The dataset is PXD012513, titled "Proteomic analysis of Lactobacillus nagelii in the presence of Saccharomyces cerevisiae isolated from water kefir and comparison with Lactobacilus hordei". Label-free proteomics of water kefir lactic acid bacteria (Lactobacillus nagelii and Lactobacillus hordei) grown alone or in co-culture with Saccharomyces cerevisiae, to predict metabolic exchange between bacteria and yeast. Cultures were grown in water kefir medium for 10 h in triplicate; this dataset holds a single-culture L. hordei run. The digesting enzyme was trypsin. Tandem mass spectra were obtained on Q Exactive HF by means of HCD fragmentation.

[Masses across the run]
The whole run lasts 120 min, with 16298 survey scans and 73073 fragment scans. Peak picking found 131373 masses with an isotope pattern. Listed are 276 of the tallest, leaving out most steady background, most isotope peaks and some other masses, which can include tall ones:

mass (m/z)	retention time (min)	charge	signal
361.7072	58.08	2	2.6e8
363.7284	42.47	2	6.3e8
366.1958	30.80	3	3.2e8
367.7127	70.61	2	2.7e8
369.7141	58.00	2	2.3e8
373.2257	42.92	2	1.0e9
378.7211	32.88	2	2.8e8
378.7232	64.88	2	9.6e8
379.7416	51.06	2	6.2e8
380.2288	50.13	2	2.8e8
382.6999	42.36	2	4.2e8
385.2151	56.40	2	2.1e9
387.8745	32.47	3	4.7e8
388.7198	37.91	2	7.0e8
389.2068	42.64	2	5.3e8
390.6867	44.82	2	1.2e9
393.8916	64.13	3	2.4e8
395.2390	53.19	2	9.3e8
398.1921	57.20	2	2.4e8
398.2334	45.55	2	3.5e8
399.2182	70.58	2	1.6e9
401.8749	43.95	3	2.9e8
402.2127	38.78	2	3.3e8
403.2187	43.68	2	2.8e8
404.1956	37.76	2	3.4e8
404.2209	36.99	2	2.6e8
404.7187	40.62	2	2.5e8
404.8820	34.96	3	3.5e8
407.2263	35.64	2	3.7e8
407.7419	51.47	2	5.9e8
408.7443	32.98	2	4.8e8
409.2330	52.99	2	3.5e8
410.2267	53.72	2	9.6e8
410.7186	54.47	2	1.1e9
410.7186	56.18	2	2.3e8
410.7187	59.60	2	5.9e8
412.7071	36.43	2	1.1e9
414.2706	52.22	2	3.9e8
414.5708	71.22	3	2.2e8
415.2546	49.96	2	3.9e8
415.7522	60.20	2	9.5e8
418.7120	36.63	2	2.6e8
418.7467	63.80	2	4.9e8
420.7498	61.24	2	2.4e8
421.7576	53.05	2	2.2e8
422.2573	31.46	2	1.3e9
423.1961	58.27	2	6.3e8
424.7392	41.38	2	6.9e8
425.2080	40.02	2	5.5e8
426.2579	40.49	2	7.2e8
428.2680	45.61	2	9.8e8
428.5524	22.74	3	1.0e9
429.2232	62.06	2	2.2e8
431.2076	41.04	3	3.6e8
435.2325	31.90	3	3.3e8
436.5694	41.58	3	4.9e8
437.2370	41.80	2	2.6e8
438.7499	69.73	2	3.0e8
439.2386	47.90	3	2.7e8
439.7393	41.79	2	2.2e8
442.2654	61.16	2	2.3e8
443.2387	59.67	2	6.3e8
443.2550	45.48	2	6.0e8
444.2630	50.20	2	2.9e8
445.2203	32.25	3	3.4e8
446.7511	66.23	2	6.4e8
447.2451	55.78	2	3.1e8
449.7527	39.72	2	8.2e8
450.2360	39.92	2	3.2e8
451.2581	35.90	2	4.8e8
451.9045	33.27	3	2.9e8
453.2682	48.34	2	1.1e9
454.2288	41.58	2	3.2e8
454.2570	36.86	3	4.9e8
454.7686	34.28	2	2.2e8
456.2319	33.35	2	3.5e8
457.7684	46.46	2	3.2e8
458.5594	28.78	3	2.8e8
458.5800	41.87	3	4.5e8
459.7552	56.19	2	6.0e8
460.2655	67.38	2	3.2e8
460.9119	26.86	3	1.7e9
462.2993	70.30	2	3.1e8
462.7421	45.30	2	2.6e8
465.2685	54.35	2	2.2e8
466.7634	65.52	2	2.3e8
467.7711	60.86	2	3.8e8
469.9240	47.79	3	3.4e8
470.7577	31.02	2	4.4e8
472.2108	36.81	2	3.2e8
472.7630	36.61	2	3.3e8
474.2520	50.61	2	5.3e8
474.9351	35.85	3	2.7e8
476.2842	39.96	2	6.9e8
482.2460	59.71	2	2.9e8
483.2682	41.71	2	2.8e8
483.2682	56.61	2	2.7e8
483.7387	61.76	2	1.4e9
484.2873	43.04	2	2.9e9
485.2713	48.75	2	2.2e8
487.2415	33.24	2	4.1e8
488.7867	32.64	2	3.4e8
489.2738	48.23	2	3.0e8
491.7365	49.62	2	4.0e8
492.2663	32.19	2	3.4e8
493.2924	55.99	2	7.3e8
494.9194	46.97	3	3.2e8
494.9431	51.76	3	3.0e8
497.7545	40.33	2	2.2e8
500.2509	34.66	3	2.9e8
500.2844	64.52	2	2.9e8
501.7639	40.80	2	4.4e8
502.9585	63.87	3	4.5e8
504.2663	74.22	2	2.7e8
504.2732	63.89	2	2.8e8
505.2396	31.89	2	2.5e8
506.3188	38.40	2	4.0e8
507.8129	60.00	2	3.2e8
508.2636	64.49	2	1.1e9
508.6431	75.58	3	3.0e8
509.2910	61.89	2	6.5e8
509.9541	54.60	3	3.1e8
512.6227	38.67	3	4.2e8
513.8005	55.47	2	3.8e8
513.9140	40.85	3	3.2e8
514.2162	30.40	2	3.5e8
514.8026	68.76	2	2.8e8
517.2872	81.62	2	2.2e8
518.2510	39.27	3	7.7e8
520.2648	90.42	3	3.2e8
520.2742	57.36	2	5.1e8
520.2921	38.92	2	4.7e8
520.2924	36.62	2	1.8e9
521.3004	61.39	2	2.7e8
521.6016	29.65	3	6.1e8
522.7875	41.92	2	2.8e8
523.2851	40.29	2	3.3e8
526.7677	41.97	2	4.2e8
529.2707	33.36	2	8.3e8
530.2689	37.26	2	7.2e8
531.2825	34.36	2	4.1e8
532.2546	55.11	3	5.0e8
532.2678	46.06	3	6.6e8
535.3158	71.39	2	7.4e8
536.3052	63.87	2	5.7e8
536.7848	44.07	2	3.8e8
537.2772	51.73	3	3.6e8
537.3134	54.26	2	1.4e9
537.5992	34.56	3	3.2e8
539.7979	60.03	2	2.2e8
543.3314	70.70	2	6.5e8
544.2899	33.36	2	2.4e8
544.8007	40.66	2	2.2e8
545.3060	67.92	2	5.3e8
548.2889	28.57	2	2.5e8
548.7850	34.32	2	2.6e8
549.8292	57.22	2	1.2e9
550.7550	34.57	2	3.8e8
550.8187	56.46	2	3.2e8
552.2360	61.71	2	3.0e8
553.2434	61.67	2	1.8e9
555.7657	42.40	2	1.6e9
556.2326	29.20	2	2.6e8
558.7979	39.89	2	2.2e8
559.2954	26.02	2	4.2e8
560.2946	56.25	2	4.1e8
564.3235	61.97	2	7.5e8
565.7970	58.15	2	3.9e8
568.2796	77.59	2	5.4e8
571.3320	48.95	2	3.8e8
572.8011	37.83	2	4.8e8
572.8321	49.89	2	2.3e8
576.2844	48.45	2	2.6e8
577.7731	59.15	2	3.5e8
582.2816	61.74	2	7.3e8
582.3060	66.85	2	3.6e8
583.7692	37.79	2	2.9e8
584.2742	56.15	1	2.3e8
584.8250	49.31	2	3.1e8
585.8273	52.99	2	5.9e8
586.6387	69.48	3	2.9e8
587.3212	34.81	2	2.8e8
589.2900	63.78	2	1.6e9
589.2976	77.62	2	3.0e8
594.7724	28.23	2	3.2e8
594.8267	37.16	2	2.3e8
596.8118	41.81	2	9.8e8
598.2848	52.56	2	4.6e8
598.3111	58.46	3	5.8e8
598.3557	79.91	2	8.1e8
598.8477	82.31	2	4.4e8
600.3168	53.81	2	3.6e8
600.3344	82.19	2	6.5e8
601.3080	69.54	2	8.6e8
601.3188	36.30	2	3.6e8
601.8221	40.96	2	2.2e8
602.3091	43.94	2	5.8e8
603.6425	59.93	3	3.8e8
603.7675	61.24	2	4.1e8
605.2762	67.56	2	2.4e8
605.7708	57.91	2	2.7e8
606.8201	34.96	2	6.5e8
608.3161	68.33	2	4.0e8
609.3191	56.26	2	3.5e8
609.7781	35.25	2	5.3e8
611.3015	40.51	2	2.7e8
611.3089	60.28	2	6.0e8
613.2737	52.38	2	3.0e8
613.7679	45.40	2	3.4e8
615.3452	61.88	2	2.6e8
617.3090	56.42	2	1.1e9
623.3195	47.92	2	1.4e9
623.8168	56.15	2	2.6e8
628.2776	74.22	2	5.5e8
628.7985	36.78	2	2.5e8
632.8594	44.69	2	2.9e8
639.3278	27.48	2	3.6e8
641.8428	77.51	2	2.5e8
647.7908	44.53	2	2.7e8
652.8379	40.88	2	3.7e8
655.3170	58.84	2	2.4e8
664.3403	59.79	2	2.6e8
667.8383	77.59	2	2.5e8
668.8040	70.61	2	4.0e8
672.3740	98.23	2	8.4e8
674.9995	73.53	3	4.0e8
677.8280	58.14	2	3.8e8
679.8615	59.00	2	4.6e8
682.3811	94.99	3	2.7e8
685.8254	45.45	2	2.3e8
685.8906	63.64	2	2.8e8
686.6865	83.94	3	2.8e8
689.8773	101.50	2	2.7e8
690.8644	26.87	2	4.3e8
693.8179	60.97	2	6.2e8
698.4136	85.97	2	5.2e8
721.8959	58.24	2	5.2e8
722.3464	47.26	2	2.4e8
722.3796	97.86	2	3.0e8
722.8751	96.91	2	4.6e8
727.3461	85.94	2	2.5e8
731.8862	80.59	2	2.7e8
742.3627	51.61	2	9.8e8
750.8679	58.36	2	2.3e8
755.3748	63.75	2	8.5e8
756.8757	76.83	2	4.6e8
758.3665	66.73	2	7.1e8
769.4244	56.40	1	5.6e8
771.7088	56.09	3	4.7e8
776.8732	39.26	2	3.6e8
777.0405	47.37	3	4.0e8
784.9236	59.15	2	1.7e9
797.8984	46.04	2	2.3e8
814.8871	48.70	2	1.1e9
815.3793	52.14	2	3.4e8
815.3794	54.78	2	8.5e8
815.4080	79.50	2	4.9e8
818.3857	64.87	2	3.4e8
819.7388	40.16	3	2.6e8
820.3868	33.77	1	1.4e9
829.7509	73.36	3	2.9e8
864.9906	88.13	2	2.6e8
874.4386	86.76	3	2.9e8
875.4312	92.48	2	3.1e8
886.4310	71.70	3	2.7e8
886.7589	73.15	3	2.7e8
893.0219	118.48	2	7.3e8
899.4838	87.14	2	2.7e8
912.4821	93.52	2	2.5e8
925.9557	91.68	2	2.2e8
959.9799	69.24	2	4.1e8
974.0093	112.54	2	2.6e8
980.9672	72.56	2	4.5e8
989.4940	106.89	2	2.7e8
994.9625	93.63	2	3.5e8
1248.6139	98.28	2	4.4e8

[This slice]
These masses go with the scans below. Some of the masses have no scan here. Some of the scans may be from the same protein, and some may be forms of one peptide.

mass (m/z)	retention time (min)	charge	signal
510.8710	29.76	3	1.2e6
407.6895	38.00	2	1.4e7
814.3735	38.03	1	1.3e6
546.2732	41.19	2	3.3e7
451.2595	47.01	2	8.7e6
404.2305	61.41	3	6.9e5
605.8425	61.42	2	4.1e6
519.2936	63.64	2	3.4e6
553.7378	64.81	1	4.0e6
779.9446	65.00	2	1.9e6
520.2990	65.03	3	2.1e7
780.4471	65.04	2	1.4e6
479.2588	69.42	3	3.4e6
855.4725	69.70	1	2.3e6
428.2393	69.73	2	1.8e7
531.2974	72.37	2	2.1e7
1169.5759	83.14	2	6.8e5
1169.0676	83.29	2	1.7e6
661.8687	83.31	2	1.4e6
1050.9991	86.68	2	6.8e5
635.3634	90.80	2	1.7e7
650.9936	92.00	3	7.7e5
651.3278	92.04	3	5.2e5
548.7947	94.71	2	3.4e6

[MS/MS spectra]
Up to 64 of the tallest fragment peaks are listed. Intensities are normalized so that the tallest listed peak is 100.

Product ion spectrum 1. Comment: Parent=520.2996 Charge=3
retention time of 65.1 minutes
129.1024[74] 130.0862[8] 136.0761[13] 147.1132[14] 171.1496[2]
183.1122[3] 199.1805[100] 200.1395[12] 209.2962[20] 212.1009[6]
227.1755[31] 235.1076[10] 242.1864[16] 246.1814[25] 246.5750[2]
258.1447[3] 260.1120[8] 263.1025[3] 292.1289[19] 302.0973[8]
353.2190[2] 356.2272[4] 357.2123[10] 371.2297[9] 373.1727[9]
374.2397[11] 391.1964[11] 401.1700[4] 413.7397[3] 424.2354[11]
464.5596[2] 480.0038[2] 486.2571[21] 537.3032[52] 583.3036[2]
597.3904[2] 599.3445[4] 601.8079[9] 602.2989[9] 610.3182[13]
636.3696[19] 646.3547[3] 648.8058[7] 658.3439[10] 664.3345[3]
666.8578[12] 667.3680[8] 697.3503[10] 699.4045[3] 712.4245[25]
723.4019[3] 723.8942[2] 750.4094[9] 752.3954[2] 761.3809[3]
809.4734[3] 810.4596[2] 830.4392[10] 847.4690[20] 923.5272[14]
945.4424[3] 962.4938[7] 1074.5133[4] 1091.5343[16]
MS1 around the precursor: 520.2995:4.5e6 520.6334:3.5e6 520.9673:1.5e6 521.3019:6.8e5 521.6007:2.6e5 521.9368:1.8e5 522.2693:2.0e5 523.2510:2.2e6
Ion assignments: y1 +K 147.1132; y2 +V 246.1814; y3 +Q 374.2397; y4 +Y 537.3032; y5 +V 636.3696; y6 +N 750.4094; y7 +P 847.4690; y7++ 424.2354; y8 +D 962.4938; y9 +E 1091.5343; y10++ +K 610.3182; y11++ +L 666.8578; y12++ +L 723.4019; b2 +LL 227.1755; b5 +LKE 597.3904; b6 +D 712.4245; b7 +P 809.4734; b8 +N 923.5272; y1-H2O 129.1024; y1-NH3 130.0862; y3-H2O 356.2272; y3-NH3 357.2123; y7-NH3 830.4392; y9-NH3 1074.5133; y10-NH3++ 601.8079; y11-NH3++ 658.3439; a2 199.1805; int. PN 212.1009; int. LK 242.1864; int. KE 258.1447; int. YQ 292.1289; int. LKE-H2O 353.2190; int. LKE 371.2297; int. KED 373.1727; int. VYQ 391.1964; int. LKED 486.2571; imm Y 136.0761
Match: LLLKEDPNVYQVK, 0.99
Protein: Amino acid permease (BSQ49_03430, A0A3Q8C925, Liquorilactobacillus hordei)

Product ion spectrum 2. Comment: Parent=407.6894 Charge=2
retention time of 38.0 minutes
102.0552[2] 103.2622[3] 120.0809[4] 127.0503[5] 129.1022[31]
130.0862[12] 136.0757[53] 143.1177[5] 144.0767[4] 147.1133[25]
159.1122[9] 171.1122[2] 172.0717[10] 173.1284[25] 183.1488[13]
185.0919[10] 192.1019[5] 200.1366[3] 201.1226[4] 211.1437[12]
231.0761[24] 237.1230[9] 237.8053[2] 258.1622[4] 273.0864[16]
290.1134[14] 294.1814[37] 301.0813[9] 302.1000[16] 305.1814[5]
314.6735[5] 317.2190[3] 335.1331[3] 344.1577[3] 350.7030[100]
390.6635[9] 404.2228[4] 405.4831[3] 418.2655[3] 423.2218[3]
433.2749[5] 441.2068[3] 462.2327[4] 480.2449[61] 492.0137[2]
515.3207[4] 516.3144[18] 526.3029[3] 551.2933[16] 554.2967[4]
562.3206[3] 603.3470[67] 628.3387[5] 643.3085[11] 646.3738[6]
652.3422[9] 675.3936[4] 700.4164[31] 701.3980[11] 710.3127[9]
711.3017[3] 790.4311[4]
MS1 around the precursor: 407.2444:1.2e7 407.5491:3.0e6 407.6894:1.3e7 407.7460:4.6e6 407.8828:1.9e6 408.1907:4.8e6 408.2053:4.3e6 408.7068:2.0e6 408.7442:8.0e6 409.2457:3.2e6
Ion assignments: y1 +K 147.1133; y2 +F 294.1814; y3 +E 423.2218; y4 +G 480.2449; y5 +Y 643.3085; b2 +NG 172.0717; b3 +Y 335.1331; y1-H2O 129.1022; y1-NH3 130.0862; y4-H2O 462.2327; a2 144.0767; imm E 102.0552; imm F 120.0809; imm Y 136.0757
Match: NGYGEFK, 0.99
Protein: Peptide methionine sulfoxide reductase MsrB (msrB, A0A3S6QQF7, Liquorilactobacillus hordei)

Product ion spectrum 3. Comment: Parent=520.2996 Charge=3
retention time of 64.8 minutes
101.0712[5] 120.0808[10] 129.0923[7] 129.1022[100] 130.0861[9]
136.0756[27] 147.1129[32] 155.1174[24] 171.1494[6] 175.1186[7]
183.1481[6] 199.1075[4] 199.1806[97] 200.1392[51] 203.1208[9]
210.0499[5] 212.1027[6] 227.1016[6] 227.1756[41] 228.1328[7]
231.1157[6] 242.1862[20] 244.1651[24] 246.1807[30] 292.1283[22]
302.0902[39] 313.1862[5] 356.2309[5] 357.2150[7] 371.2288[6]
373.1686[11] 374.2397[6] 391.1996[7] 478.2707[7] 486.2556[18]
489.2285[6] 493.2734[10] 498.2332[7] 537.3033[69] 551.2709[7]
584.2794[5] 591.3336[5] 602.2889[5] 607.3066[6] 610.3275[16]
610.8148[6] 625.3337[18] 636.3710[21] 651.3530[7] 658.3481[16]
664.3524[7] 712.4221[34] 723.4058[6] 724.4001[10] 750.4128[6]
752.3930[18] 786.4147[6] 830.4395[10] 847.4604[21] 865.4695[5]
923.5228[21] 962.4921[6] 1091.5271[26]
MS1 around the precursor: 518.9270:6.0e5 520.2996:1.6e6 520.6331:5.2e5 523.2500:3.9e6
The same precursor as scan 1 and at about the same time. The peaks in common include that scan's y3, y4, y5, y6, y7, y8, y9 and y12++.
Ion assignments: y1 +K 147.1129; y2 +V 246.1807; y3 +Q 374.2397; y4 +Y 537.3033; y5 +V 636.3710; y6 +N 750.4128; y7 +P 847.4604; y8 +D 962.4921; y9 +E 1091.5271; y12++ +LLK 723.4058; b2 +LL 227.1756; b6 712.4221; b8 +PN 923.5228; y1-H2O 129.1022; y1-NH3 130.0861; y3-H2O 356.2309; y3-NH3 357.2150; y7-NH3 830.4395; y11-NH3++ 658.3481; a2 199.1806; int. QV-CO 200.1392; int. PN 212.1027; int. QV 228.1328; int. LK 242.1862; int. YQ 292.1283; int. LKE 371.2288; int. KED 373.1686; int. VYQ 391.1996; int. LKED 486.2556; int. PNVYQ 602.2889; imm Q 101.0712; imm Y 136.0756
Match: LLLKEDPNVYQVK, 0.99
Protein: Amino acid permease (BSQ49_03430, A0A3Q8C925, Liquorilactobacillus hordei)

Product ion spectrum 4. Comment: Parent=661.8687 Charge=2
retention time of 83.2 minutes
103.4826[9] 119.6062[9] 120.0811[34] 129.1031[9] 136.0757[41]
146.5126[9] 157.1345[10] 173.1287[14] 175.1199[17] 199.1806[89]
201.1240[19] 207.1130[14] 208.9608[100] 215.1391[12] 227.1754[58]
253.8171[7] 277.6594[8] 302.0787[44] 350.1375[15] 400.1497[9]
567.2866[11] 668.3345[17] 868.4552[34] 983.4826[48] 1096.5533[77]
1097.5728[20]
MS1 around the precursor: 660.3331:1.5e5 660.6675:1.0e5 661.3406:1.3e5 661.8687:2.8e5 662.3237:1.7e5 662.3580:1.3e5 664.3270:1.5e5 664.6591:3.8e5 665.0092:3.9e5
Ion assignments: y1 +R 175.1199; y4 +TQY 567.2866; y5 +T 668.3345; y7 +SL 868.4552; y8 +D 983.4826; y9 +I 1096.5533; b2 +LI 227.1754; a2 199.1806; int. SL-CO 173.1287; int. SL 201.1240; int. LT 215.1391; imm Y 136.0757
Match: LIIDSLTTQYR, 0.99
Protein: Uncharacterized protein (BSQ49_01745, A0A3Q8C8N0, Liquorilactobacillus hordei)

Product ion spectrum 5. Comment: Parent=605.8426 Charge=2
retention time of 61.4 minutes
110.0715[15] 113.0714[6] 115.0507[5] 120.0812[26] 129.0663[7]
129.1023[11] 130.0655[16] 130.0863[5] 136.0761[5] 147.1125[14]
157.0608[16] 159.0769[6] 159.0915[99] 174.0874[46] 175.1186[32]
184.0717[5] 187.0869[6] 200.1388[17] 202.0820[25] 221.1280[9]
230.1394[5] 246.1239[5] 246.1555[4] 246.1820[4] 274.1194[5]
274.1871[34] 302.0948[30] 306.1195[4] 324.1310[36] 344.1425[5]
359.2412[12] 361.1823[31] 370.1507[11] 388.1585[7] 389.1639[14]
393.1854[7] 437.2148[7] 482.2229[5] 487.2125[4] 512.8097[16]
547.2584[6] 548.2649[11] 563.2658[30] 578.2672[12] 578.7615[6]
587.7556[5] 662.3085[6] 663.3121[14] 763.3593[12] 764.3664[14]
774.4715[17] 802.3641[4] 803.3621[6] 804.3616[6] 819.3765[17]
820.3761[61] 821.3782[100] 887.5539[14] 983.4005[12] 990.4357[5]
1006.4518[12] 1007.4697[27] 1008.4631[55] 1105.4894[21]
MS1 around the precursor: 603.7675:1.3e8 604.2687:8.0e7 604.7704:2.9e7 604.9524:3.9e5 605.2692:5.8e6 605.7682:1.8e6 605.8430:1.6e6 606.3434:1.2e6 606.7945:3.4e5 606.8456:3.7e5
Ion assignments: y1 +K 147.1125; y2 +V 246.1820; y7 774.4715; y8 +L 887.5539; y9++ +H 512.8097; b3 +DAH 324.1310; b4 +L 437.2148; y1-H2O 129.1023; y1-NH3 130.0863; b3-H2O 306.1195; a2 159.0769; imm H 110.0715
Match: DAHLSQVLTVK, 0.90
Protein: Amino acid permease (BSQ49_03430, A0A3Q8C925, Liquorilactobacillus hordei)

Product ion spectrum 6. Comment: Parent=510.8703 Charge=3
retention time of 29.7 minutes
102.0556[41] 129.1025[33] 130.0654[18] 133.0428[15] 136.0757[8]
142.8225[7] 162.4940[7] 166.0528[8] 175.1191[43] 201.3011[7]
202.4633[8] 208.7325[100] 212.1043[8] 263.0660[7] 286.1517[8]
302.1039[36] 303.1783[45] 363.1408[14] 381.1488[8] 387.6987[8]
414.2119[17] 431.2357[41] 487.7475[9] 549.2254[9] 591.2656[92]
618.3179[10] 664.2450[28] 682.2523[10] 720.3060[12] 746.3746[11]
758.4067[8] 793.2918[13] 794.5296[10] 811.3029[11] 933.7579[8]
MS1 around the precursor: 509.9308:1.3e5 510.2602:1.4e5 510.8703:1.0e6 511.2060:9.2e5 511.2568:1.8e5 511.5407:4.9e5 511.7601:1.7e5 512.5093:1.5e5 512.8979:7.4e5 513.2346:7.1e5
Ion assignments: y1 +R 175.1191; y2 +Q 303.1783; y3 +Q 431.2357; y4 +C[+57.0215] 591.2656; y5 +E 720.3060; b3 +ENH 381.1488; b5 +WD 682.2523; b6 +E 811.3029; y2-NH3 286.1517; y3-NH3 414.2119; b3-H2O 363.1408; b4-H2O 549.2254; b5-H2O 664.2450; b6-H2O 793.2918; a1 102.0556; imm C(cam) 133.0428
Match: ENHWDEEC[+57.0215]QQR, 0.99
Protein: DUF1722 domain-containing protein (BSQ49_09100, A0A3Q8CME1, Liquorilactobacillus hordei)

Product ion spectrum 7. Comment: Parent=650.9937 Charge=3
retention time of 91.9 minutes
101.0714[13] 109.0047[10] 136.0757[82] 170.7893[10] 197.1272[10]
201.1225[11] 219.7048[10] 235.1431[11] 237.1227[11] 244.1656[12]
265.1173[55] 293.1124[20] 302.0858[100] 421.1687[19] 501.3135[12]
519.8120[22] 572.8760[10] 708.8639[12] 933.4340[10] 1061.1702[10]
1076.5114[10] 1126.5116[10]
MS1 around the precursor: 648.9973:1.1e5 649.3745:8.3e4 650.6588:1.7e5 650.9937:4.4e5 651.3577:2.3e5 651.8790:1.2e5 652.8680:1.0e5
Ion assignments: y4 501.3135; y8 933.4340; y12++ 708.8639; b2 +YE 293.1124; b3 +Q 421.1687; a2 265.1173; imm Q 101.0714; imm Y 136.0757
Match: YEQILQEIDDMAPTRK as its M+1 isotope, 0.90
Protein: DUF1722 domain-containing protein (BSQ49_09100, A0A3Q8CME1, Liquorilactobacillus hordei)

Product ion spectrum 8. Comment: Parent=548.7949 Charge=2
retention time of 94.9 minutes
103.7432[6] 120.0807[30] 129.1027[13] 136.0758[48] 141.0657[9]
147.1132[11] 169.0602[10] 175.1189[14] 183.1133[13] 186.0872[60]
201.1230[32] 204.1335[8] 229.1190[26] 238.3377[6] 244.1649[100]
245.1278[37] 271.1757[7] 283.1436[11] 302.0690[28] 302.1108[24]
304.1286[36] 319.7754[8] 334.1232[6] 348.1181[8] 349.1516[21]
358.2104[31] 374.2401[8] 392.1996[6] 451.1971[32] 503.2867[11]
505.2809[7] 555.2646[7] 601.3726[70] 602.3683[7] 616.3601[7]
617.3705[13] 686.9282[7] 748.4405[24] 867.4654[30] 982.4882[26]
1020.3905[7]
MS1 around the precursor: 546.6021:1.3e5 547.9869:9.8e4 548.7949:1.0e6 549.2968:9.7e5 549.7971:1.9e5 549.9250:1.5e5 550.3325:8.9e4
Ion assignments: y1 +K 147.1132; y2 +P 244.1649; y5 +PFI 601.3726; y6 +F 748.4405; b2 +AN 186.0872; b3 +Y 349.1516; y1-H2O 129.1027; b2-NH3 169.0602; int. FP 245.1278; int. PFI 358.2104; int. FPF 392.1996; int. FPFI 505.2809; int. YFPF 555.2646; imm F 120.0807; imm Y 136.0758
Match: ANYFPFIPK, 0.99
Protein: Amino acid permease (BSQ49_03430, A0A3Q8C925, Liquorilactobacillus hordei)

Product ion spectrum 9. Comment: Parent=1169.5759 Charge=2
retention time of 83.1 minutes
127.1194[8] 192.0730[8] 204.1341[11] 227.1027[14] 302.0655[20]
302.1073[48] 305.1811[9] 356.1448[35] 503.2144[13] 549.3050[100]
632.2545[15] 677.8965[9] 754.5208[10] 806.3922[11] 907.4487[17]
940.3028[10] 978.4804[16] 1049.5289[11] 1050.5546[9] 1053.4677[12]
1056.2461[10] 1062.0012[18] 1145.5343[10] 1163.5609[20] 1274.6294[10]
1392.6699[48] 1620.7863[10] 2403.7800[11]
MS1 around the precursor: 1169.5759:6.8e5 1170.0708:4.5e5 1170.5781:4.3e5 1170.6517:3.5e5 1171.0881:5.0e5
Ion assignments: y2 +GK 204.1341; y3 +T 305.1811; y5 +PF 549.3050; y7 +EQ 806.3922; y8 +T 907.4487; y9 +A 978.4804; y10 +A 1049.5289; y11 +N 1163.5609; y13 +TQ 1392.6699; y15 +EV 1620.7863; y19++ 1062.0012; y19-NH3++ 1053.4677; int. PE 227.1027; int. PEE 356.1448; int. PEEF 503.2144; int. PEEFE 632.2545
Match: LTPEEFEVTQNAATEQPFTGK as its M+1 isotope, 0.90
Protein: Peptide methionine sulfoxide reductase MsrB (msrB, A0A3S6QQF7, Liquorilactobacillus hordei)

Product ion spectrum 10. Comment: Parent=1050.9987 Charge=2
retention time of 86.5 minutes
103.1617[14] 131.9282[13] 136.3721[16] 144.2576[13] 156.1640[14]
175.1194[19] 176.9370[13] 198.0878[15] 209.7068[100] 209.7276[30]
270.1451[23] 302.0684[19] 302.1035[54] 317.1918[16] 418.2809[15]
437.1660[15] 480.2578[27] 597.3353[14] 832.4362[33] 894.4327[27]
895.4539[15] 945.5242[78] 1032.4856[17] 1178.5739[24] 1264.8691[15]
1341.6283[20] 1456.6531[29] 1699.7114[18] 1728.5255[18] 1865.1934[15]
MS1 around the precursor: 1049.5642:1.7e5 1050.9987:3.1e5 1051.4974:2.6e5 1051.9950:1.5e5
Ion assignments: y1 +R 175.1194; y3 +AA 317.1918; y4 +Y 480.2578; y8 894.4327; y11 +QGV 1178.5739; y12 +Y 1341.6283; y13 +D 1456.6531; b3-H2O 270.1451
Match: ISSLNEDYQGVDDAIYAAR as its M+1 isotope, 0.90
Protein: Uncharacterized protein (BSQ49_01745, A0A3Q8C8N0, Liquorilactobacillus hordei)

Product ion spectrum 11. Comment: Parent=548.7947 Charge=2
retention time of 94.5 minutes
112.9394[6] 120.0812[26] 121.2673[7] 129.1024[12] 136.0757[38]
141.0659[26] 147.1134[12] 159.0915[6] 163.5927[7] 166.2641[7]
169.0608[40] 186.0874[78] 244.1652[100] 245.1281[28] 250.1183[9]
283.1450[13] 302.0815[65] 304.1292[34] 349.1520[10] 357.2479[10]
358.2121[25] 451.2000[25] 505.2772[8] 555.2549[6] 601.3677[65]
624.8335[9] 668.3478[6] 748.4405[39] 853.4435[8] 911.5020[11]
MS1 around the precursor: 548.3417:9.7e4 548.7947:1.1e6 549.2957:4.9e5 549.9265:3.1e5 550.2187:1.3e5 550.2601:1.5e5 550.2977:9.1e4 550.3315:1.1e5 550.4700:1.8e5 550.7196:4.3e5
Same precursor as scan 8 and at about the same time. The peaks in common include that scan's b2, b3, y1, y2, y5 and y6.
Ion assignments: y1 +K 147.1134; y2 +P 244.1652; y3 +I 357.2479; y5 +PF 601.3677; y6 +F 748.4405; y7 +Y 911.5020; b2 +AN 186.0874; b3 +Y 349.1520; y1-H2O 129.1024; b2-NH3 169.0608; int. FP 245.1281; int. PFI 358.2121; int. FPFI 505.2772; imm F 120.0812; imm Y 136.0757
Match: ANYFPFIPK, 0.99
Protein: Amino acid permease (BSQ49_03430, A0A3Q8C925, Liquorilactobacillus hordei)

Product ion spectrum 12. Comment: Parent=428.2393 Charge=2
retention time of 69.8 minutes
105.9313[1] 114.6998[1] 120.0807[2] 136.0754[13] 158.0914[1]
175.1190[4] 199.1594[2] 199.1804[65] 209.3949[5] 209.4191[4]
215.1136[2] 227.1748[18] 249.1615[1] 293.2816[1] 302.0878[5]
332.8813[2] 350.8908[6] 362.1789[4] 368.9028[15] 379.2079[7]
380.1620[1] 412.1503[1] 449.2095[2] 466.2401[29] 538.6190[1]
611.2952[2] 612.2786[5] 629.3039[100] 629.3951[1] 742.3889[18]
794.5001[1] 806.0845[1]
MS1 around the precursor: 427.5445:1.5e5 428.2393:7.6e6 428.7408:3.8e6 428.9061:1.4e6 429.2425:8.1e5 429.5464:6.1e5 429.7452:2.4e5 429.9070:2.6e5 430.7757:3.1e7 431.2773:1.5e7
Ion assignments: y1 +R 175.1190; y3 +FG 379.2079; y4 +S 466.2401; y5 +Y 629.3039; y6 +L 742.3889; b2 +LL 227.1748; y1-NH3 158.0914; y2-NH3 215.1136; y3-NH3 362.1789; y4-NH3 449.2095; y5-H2O 611.2952; y5-NH3 612.2786; a2 199.1804; imm F 120.0807; imm Y 136.0754
Match: LLYSFGR, 0.99
Protein: Amino acid permease (BSQ49_03430, A0A3Q8C925, Liquorilactobacillus hordei)

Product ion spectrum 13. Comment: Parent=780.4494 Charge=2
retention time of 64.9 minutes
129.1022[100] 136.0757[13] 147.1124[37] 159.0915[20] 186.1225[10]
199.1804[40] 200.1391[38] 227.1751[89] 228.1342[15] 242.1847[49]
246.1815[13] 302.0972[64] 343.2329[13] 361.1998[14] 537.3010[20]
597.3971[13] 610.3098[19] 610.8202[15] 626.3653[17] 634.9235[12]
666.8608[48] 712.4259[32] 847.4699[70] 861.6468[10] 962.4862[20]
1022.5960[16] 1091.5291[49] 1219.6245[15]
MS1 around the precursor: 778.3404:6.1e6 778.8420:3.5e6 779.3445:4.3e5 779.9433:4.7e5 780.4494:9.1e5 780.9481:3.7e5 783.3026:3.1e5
Ion assignments: y1 +K 147.1124; y2 +V 246.1815; y4 +YQ 537.3010; y7 +PNV 847.4699; y8 +D 962.4862; y9 +E 1091.5291; y10 +K 1219.6245; y10++ 610.3098; y11++ +L 666.8608; b2 +LL 227.1751; b5 +LKE 597.3971; b6 +D 712.4259; b9 +PNV 1022.5960; y1-H2O 129.1022; a2 199.1804; int. QV-CO 200.1391; int. QV 228.1342; int. LK 242.1847; imm Y 136.0757
Match: LLLKEDPNVYQVK as its M+1 isotope, 0.99
Protein: Amino acid permease (BSQ49_03430, A0A3Q8C925, Liquorilactobacillus hordei)

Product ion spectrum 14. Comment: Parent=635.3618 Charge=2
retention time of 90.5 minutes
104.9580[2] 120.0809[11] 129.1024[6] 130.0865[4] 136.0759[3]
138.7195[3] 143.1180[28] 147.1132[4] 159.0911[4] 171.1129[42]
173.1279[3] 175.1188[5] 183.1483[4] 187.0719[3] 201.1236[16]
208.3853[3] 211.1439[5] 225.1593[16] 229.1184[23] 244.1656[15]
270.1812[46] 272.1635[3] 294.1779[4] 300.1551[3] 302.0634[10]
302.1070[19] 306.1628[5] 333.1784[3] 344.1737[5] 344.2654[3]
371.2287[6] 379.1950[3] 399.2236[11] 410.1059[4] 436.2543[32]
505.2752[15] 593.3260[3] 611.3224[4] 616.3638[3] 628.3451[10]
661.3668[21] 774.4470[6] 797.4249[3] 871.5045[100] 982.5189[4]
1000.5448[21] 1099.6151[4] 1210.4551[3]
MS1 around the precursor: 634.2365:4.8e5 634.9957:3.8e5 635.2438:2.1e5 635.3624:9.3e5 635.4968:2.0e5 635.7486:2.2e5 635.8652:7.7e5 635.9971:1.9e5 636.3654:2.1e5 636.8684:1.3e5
Ion assignments: y1 +K 147.1132; y2 +P 244.1656; y4 +NF 505.2752; y6 +GV 661.3668; y7 +L 774.4470; y8 +P 871.5045; y8++ 436.2543; y9 +E 1000.5448; y10 +V 1099.6151; b2 +GL 171.1129; b3 +V 270.1812; b4 +E 399.2236; y1-H2O 129.1024; y1-NH3 130.0865; a2 143.1180; a4 371.2287; int. PL-CO 183.1483; int. VE-CO 201.1236; int. PL 211.1439; int. VE 229.1184; int. PLGVNF 628.3451; imm F 120.0809
Match: GLVEPLGVNFPK, 0.99
Protein: Amino acid permease (BSQ49_03430, A0A3Q8C925, Liquorilactobacillus hordei)

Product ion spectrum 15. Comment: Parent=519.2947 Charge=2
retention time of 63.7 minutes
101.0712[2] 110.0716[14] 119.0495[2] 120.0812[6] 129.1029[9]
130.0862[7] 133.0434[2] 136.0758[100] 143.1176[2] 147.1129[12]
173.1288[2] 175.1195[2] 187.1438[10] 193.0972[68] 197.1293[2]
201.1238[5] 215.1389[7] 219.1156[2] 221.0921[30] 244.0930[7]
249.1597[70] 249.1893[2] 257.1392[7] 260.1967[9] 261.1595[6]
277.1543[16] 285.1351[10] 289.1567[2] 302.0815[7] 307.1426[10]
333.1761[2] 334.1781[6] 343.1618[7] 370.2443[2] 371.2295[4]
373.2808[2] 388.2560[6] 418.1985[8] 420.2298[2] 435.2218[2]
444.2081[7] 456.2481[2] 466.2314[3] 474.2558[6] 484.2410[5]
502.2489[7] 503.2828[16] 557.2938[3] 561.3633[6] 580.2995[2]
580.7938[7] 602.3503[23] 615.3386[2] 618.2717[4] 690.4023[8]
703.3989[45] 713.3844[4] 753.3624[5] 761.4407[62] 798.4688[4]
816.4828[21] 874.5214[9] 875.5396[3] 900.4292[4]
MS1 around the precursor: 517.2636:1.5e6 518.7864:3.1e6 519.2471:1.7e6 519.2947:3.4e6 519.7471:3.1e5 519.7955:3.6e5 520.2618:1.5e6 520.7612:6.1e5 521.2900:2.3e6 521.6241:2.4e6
Ion assignments: y1 +K 147.1129; y2 +I 260.1967; y3 +L 373.2808; y5 +ST 561.3633; y6 +E 690.4023; y7 +A 761.4407; y8 +L 874.5214; b2 +YL 277.1543; y1-H2O 129.1029; y1-NH3 130.0862; a2 249.1597; int. TL-CO 187.1438; int. TL-H2O 197.1293; int. TL 215.1389; imm Y 136.0758
Match: YLAESTLIK, 0.99
Protein: DUF1722 domain-containing protein (BSQ49_09100, A0A3Q8CME1, Liquorilactobacillus hordei)

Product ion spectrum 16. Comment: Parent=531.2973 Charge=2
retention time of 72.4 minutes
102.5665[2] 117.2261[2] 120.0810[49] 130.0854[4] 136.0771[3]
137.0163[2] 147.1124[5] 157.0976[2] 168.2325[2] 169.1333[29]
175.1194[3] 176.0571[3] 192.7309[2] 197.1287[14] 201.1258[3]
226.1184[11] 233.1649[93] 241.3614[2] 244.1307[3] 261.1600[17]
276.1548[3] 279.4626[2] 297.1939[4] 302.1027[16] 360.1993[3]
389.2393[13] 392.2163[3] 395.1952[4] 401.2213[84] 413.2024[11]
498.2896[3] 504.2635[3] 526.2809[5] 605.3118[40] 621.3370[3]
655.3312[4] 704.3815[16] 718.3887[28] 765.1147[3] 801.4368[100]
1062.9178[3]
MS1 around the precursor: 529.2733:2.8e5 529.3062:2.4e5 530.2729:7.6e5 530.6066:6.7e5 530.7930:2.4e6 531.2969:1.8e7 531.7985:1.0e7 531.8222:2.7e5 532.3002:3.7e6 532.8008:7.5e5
Ion assignments: y1 +K 147.1124; y2 +E 276.1548; y3 +L 389.2393; y4 +D 504.2635; y5 +T 605.3118; y6 +V 704.3815; y7 +P 801.4368; y7++ 401.2213; b2 +FI 261.1600; y1-NH3 130.0854; y7-H2O++ 392.2163; a2 233.1649; int. PV-CO 169.1333; int. PV 197.1287; int. PVTD 413.2024; int. PVTDLE 655.3312; imm F 120.0810
Match: FIPVTDLEK, 0.99
Protein: Peptide methionine sulfoxide reductase MsrB (msrB, A0A3S6QQF7, Liquorilactobacillus hordei)

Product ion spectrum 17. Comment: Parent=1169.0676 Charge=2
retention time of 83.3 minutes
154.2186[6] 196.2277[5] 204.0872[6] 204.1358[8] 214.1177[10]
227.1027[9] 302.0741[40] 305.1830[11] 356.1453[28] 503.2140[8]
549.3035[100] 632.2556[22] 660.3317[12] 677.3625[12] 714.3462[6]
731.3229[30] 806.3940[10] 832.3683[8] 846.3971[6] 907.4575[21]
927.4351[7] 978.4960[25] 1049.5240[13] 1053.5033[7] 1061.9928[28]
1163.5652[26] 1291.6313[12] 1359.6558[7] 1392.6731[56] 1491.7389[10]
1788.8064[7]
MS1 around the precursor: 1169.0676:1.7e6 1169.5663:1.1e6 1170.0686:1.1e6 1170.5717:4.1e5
Ion assignments: y2 +GK 204.1358; y3 +T 305.1830; y5 +PF 549.3035; y6 +Q 677.3625; y7 +E 806.3940; y8 +T 907.4575; y9 +A 978.4960; y10 +A 1049.5240; y11 +N 1163.5652; y12 +Q 1291.6313; y13 +T 1392.6731; y14 +V 1491.7389; y19++ 1061.9928; b7 846.3971; b12 1359.6558; b16 1788.8064; y6-NH3 660.3317; y19-NH3++ 1053.5033; b8-H2O 927.4351; int. PE 227.1027; int. PEE 356.1453; int. PEEF 503.2140; int. PEEFE 632.2556; int. PEEFEV 731.3229
Match: LTPEEFEVTQNAATEQPFTGK, 0.99
Protein: Peptide methionine sulfoxide reductase MsrB (msrB, A0A3S6QQF7, Liquorilactobacillus hordei)

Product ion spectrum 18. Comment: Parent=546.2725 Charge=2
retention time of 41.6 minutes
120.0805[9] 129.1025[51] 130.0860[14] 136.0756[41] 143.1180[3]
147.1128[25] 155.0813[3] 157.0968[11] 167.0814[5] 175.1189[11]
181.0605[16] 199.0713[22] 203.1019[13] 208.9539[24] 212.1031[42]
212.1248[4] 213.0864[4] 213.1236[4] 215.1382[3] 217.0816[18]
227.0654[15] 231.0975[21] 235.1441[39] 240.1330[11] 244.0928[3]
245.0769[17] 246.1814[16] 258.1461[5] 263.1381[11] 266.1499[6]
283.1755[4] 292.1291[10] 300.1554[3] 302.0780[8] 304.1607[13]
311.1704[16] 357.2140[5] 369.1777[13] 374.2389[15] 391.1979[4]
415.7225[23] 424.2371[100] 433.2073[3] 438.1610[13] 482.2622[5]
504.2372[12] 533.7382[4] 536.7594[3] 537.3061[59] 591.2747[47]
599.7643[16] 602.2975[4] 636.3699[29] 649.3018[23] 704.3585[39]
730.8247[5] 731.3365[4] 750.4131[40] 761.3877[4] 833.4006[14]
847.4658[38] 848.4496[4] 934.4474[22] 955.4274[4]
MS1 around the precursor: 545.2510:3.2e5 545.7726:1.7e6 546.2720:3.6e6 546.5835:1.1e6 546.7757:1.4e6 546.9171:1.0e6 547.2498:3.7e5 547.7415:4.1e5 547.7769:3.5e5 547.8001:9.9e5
Relative to scan 1, this peptide measures about 467.35 Da lighter. Shared peaks include that scan's y1, y2, y3, y4, y5, y6, y7 and y7++. Moved by the same mass: that scan's b6 to 245.0769 (b2 here).
Ion assignments: y1 +K 147.1128; y2 +V 246.1814; y3 +Q 374.2389; y4 +Y 537.3061; y5 +V 636.3699; y6 +N 750.4131; y7 +P 847.4658; y7++ 424.2371; b2 +ED 245.0769; y1-H2O 129.1025; y1-NH3 130.0860; y3-NH3 357.2140; y7-NH3++ 415.7225; b2-H2O 227.0654; b4-H2O 438.1610; a2 217.0816; int. PN 212.1031; int. DP 213.0864; int. VY-CO 235.1441; int. VY 263.1381; int. YQ 292.1291; int. PNV 311.1704; int. VYQ 391.1979; int. PNVYQ 602.2975; imm Y 136.0756
Match: EDPNVYQVK, 0.99
Protein: Amino acid permease (BSQ49_03430, A0A3Q8C925, Liquorilactobacillus hordei)
Probable co-eluting peptide: GVTELSAEER, 2+, precursor 545.77. Ions: b2 157.0968; y1 175.1189; b3 258.1461; y2 304.1607; y3 433.2073; y4 504.2372; y5 591.2747; y6 704.3585; y7 833.4006; y8 934.4474

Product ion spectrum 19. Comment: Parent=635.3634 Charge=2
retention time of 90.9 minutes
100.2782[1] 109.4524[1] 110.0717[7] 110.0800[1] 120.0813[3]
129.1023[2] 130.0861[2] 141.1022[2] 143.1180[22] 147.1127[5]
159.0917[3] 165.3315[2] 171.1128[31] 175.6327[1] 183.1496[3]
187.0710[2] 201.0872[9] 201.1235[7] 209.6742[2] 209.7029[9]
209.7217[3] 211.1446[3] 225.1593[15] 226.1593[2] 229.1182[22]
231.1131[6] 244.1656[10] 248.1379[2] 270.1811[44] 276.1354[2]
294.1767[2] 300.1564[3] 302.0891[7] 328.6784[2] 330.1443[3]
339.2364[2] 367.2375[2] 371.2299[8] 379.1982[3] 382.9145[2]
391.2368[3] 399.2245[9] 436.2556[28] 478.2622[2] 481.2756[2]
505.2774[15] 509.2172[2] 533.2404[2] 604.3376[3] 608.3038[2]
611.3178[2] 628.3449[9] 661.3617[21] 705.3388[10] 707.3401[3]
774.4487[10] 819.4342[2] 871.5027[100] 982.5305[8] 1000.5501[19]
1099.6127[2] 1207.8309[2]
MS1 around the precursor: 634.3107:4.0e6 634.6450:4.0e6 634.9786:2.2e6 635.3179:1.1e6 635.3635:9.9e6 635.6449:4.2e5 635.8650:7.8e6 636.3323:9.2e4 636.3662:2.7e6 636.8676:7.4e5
The same precursor as scan 14 and at about the same time. Shared peaks include scan 14's y2, y4, y6, y7, y8, y8++, y9 and y10.
Ion assignments: y1 +K 147.1127; y2 +P 244.1656; y3 +F 391.2368; y4 +N 505.2774; y6 +GV 661.3617; y7 +L 774.4487; y8 +P 871.5027; y8++ 436.2556; y9 +E 1000.5501; y10 +V 1099.6127; b2 +GL 171.1128; b3 +V 270.1811; b4 +E 399.2245; y1-H2O 129.1023; y1-NH3 130.0861; y9-H2O 982.5305; b5-H2O 478.2622; a2 143.1180; a4 371.2299; int. PL-CO 183.1496; int. VE-CO 201.1235; int. PL 211.1446; int. VE 229.1182; int. PLGVN 481.2756; int. PLGVNF 628.3449; imm F 120.0813
Match: GLVEPLGVNFPK, 0.99
Protein: Amino acid permease (BSQ49_03430, A0A3Q8C925, Liquorilactobacillus hordei)

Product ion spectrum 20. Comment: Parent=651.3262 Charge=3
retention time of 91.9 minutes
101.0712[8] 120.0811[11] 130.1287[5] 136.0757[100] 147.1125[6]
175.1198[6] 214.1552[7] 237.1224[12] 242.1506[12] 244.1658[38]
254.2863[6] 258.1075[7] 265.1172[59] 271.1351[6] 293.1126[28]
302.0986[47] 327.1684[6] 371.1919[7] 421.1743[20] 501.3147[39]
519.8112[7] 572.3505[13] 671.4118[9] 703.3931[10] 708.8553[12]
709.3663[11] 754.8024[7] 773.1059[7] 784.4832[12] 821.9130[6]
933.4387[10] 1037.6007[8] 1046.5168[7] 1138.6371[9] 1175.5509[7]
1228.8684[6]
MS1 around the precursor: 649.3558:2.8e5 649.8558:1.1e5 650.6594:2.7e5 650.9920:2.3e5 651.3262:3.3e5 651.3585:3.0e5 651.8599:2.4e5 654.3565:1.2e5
Ion assignments: y1 +K 147.1125; y4 +PTR 501.3147; y5 +A 572.3505; y6 +M 703.3931; y8 +DD 933.4387; y9 +I 1046.5168; y10 +E 1175.5509; y12++ +LQ 708.8553; b2 +YE 293.1126; b3 +Q 421.1743; a2 265.1172; int. QI-CO 214.1552; int. QI 242.1506; int. EQ 258.1075; int. EQI 371.1919; imm Q 101.0712; imm Y 136.0757
Match: YEQILQEIDDMAPTRK as its M+2 isotope, 0.99
Protein: DUF1722 domain-containing protein (BSQ49_09100, A0A3Q8CME1, Liquorilactobacillus hordei)

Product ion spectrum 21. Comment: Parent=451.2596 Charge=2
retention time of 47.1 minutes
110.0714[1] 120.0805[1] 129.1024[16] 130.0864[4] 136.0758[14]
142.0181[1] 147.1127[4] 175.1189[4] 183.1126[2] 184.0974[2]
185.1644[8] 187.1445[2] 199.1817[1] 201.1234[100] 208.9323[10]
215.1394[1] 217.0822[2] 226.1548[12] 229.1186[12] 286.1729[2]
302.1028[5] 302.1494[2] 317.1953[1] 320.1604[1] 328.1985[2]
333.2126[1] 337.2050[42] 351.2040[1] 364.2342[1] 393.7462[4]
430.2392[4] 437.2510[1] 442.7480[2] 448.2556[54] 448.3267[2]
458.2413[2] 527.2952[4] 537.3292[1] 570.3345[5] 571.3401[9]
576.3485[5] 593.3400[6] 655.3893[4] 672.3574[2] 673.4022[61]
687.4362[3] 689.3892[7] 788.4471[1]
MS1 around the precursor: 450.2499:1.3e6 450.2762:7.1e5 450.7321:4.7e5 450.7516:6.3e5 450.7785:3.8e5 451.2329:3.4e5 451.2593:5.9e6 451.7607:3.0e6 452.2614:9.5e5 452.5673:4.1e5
Ion assignments: y1 +K 147.1127; y3 +GF 351.2040; y4 +P 448.2556; y5 +K 576.3485; y6 +P 673.4022; y6++ 337.2050; y7++ +L 393.7462; b2 +DL 229.1186; y1-H2O 129.1024; y1-NH3 130.0864; a2 201.1234; prec-NH3++ 442.7480; int. PK 226.1548; int. PGF 302.1494; int. PKPGF 527.2952; imm F 120.0805
Match: DLPKPGFK, 0.99
Protein: Amino acid permease (BSQ49_03430, A0A3Q8C925, Liquorilactobacillus hordei)

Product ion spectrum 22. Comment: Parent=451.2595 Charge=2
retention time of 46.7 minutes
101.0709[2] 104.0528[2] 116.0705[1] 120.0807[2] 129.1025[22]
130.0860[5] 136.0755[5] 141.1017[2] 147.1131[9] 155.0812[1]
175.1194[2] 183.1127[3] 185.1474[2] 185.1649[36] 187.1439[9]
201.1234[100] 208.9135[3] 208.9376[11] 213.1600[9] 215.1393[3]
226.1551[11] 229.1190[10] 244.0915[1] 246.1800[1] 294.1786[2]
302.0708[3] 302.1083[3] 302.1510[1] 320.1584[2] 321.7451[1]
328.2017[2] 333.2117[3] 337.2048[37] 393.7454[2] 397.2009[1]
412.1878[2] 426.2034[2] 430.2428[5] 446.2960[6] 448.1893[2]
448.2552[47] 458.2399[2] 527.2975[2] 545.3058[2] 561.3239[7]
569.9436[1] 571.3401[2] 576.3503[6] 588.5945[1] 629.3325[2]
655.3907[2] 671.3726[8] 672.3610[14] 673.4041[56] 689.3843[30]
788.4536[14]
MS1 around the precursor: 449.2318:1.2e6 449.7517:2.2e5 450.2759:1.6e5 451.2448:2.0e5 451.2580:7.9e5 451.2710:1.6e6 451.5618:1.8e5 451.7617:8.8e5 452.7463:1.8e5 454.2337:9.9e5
The same precursor as scan 21 and at about the same time. The peaks in common include that scan's b2, y1, y4, y5, y6, y6++ and y7++.
Ion assignments: y1 +K 147.1131; y2 +F 294.1786; y4 +PG 448.2552; y5 +K 576.3503; y6 +P 673.4041; y6++ 337.2048; y7++ +L 393.7454; b2 +DL 229.1190; y1-H2O 129.1025; y1-NH3 130.0860; y4-H2O 430.2428; a2 201.1234; int. PG 155.0812; int. PK 226.1551; int. PGF 302.1510; int. PKPGF 527.2975; imm F 120.0807
Match: DLPKPGFK, 0.99
Protein: Amino acid permease (BSQ49_03430, A0A3Q8C925, Liquorilactobacillus hordei)
Probable co-eluting peptide: IVQDLSVK, 2+, precursor 451.27. Ions: b2 213.1600; y2 246.1800; y3 333.2117; y4 446.2960; y5 561.3239; y6 689.3843; y7 788.4536

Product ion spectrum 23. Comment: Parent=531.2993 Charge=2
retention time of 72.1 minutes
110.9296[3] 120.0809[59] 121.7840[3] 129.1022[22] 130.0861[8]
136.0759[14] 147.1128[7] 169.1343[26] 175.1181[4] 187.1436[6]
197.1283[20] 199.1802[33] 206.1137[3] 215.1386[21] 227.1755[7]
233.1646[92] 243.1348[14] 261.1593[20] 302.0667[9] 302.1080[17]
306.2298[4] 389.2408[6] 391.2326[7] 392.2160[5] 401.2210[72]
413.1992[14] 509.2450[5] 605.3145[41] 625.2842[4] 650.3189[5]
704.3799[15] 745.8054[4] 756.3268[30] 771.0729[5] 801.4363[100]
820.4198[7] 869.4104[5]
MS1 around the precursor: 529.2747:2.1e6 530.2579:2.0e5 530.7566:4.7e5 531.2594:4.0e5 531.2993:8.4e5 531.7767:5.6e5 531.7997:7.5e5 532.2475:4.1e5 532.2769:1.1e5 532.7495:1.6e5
The same precursor as scan 16 and at about the same time. Shared peaks include that scan's b2, y1, y3, y5, y6, y7 and y7++.
Ion assignments: y1 +K 147.1128; y3 +LE 389.2408; y5 +TD 605.3145; y6 +V 704.3799; y7 +P 801.4363; y7++ 401.2210; b2 +FI 261.1593; y1-H2O 129.1022; y1-NH3 130.0861; y7-H2O++ 392.2160; a2 233.1646; int. PV-CO 169.1343; int. PV 197.1283; int. LE-CO 215.1386; int. LE 243.1348; imm F 120.0809
Match: FIPVTDLEK, 0.98
Protein: Peptide methionine sulfoxide reductase MsrB (msrB, A0A3S6QQF7, Liquorilactobacillus hordei)

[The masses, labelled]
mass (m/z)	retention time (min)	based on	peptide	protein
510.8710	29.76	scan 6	ENHWDEEC[+57.0215]QQR	DUF1722 domain-containing protein (A0A3Q8CME1)
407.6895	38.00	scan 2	NGYGEFK	msrB
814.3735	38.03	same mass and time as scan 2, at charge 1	NGYGEFK	msrB
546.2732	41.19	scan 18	EDPNVYQVK	Amino acid permease (A0A3Q8C925)
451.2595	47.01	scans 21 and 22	DLPKPGFK	Amino acid permease (A0A3Q8C925)
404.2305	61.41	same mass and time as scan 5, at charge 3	DAHLSQVLTVK	Amino acid permease (A0A3Q8C925)
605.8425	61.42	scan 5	DAHLSQVLTVK	Amino acid permease (A0A3Q8C925)
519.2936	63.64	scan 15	YLAESTLIK	DUF1722 domain-containing protein (A0A3Q8CME1)
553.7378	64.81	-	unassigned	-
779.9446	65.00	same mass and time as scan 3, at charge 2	LLLKEDPNVYQVK	Amino acid permease (A0A3Q8C925)
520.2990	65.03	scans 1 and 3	LLLKEDPNVYQVK	Amino acid permease (A0A3Q8C925)
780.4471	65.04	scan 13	LLLKEDPNVYQVK as its M+1 isotope	Amino acid permease (A0A3Q8C925)
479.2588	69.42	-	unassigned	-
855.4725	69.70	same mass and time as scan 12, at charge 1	LLYSFGR	Amino acid permease (A0A3Q8C925)
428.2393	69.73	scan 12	LLYSFGR	Amino acid permease (A0A3Q8C925)
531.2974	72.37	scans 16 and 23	FIPVTDLEK	msrB
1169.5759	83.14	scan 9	LTPEEFEVTQNAATEQPFTGK as its M+1 isotope	msrB
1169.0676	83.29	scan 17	LTPEEFEVTQNAATEQPFTGK	msrB
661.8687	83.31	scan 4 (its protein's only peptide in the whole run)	LIIDSLTTQYR	Uncharacterized protein (A0A3Q8C8N0) (rests on one peptide)
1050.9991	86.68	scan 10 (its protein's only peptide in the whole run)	ISSLNEDYQGVDDAIYAAR as its M+1 isotope	Uncharacterized protein (A0A3Q8C8N0) (rests on one peptide)
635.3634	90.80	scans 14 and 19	GLVEPLGVNFPK	Amino acid permease (A0A3Q8C925)
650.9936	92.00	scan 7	YEQILQEIDDMAPTRK as its M+1 isotope	DUF1722 domain-containing protein (A0A3Q8CME1)
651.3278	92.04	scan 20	YEQILQEIDDMAPTRK as its M+2 isotope	DUF1722 domain-containing protein (A0A3Q8CME1)
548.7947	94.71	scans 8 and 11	ANYFPFIPK	Amino acid permease (A0A3Q8C925)

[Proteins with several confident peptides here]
- Scans 1, 3, 5, 8, 11, 12, 13, 14, 18, 19, 21 and 22: 7 peptides of Amino acid permease (BSQ49_03430, A0A3Q8C925, Liquorilactobacillus hordei). These scans cover residues 8-31, 134-145, 209-217, 340-346 and 415-422 of its 480 residues.
- Scans 2, 9, 16, 17 and 23: 3 peptides of Peptide methionine sulfoxide reductase MsrB (msrB, A0A3S6QQF7, Liquorilactobacillus hordei). These scans cover residues 11-31 and 124-139 of its 144 residues.
- Scans 4 and 10: 2 peptides of Uncharacterized protein (BSQ49_01745, A0A3Q8C8N0, Liquorilactobacillus hordei). These scans cover residues 111-140 of its 142 residues.
- Scans 6, 7, 15 and 20: 3 peptides of DUF1722 domain-containing protein (BSQ49_09100, A0A3Q8CME1, Liquorilactobacillus hordei). These scans cover residues 32-58 and 112-120 of its 127 residues.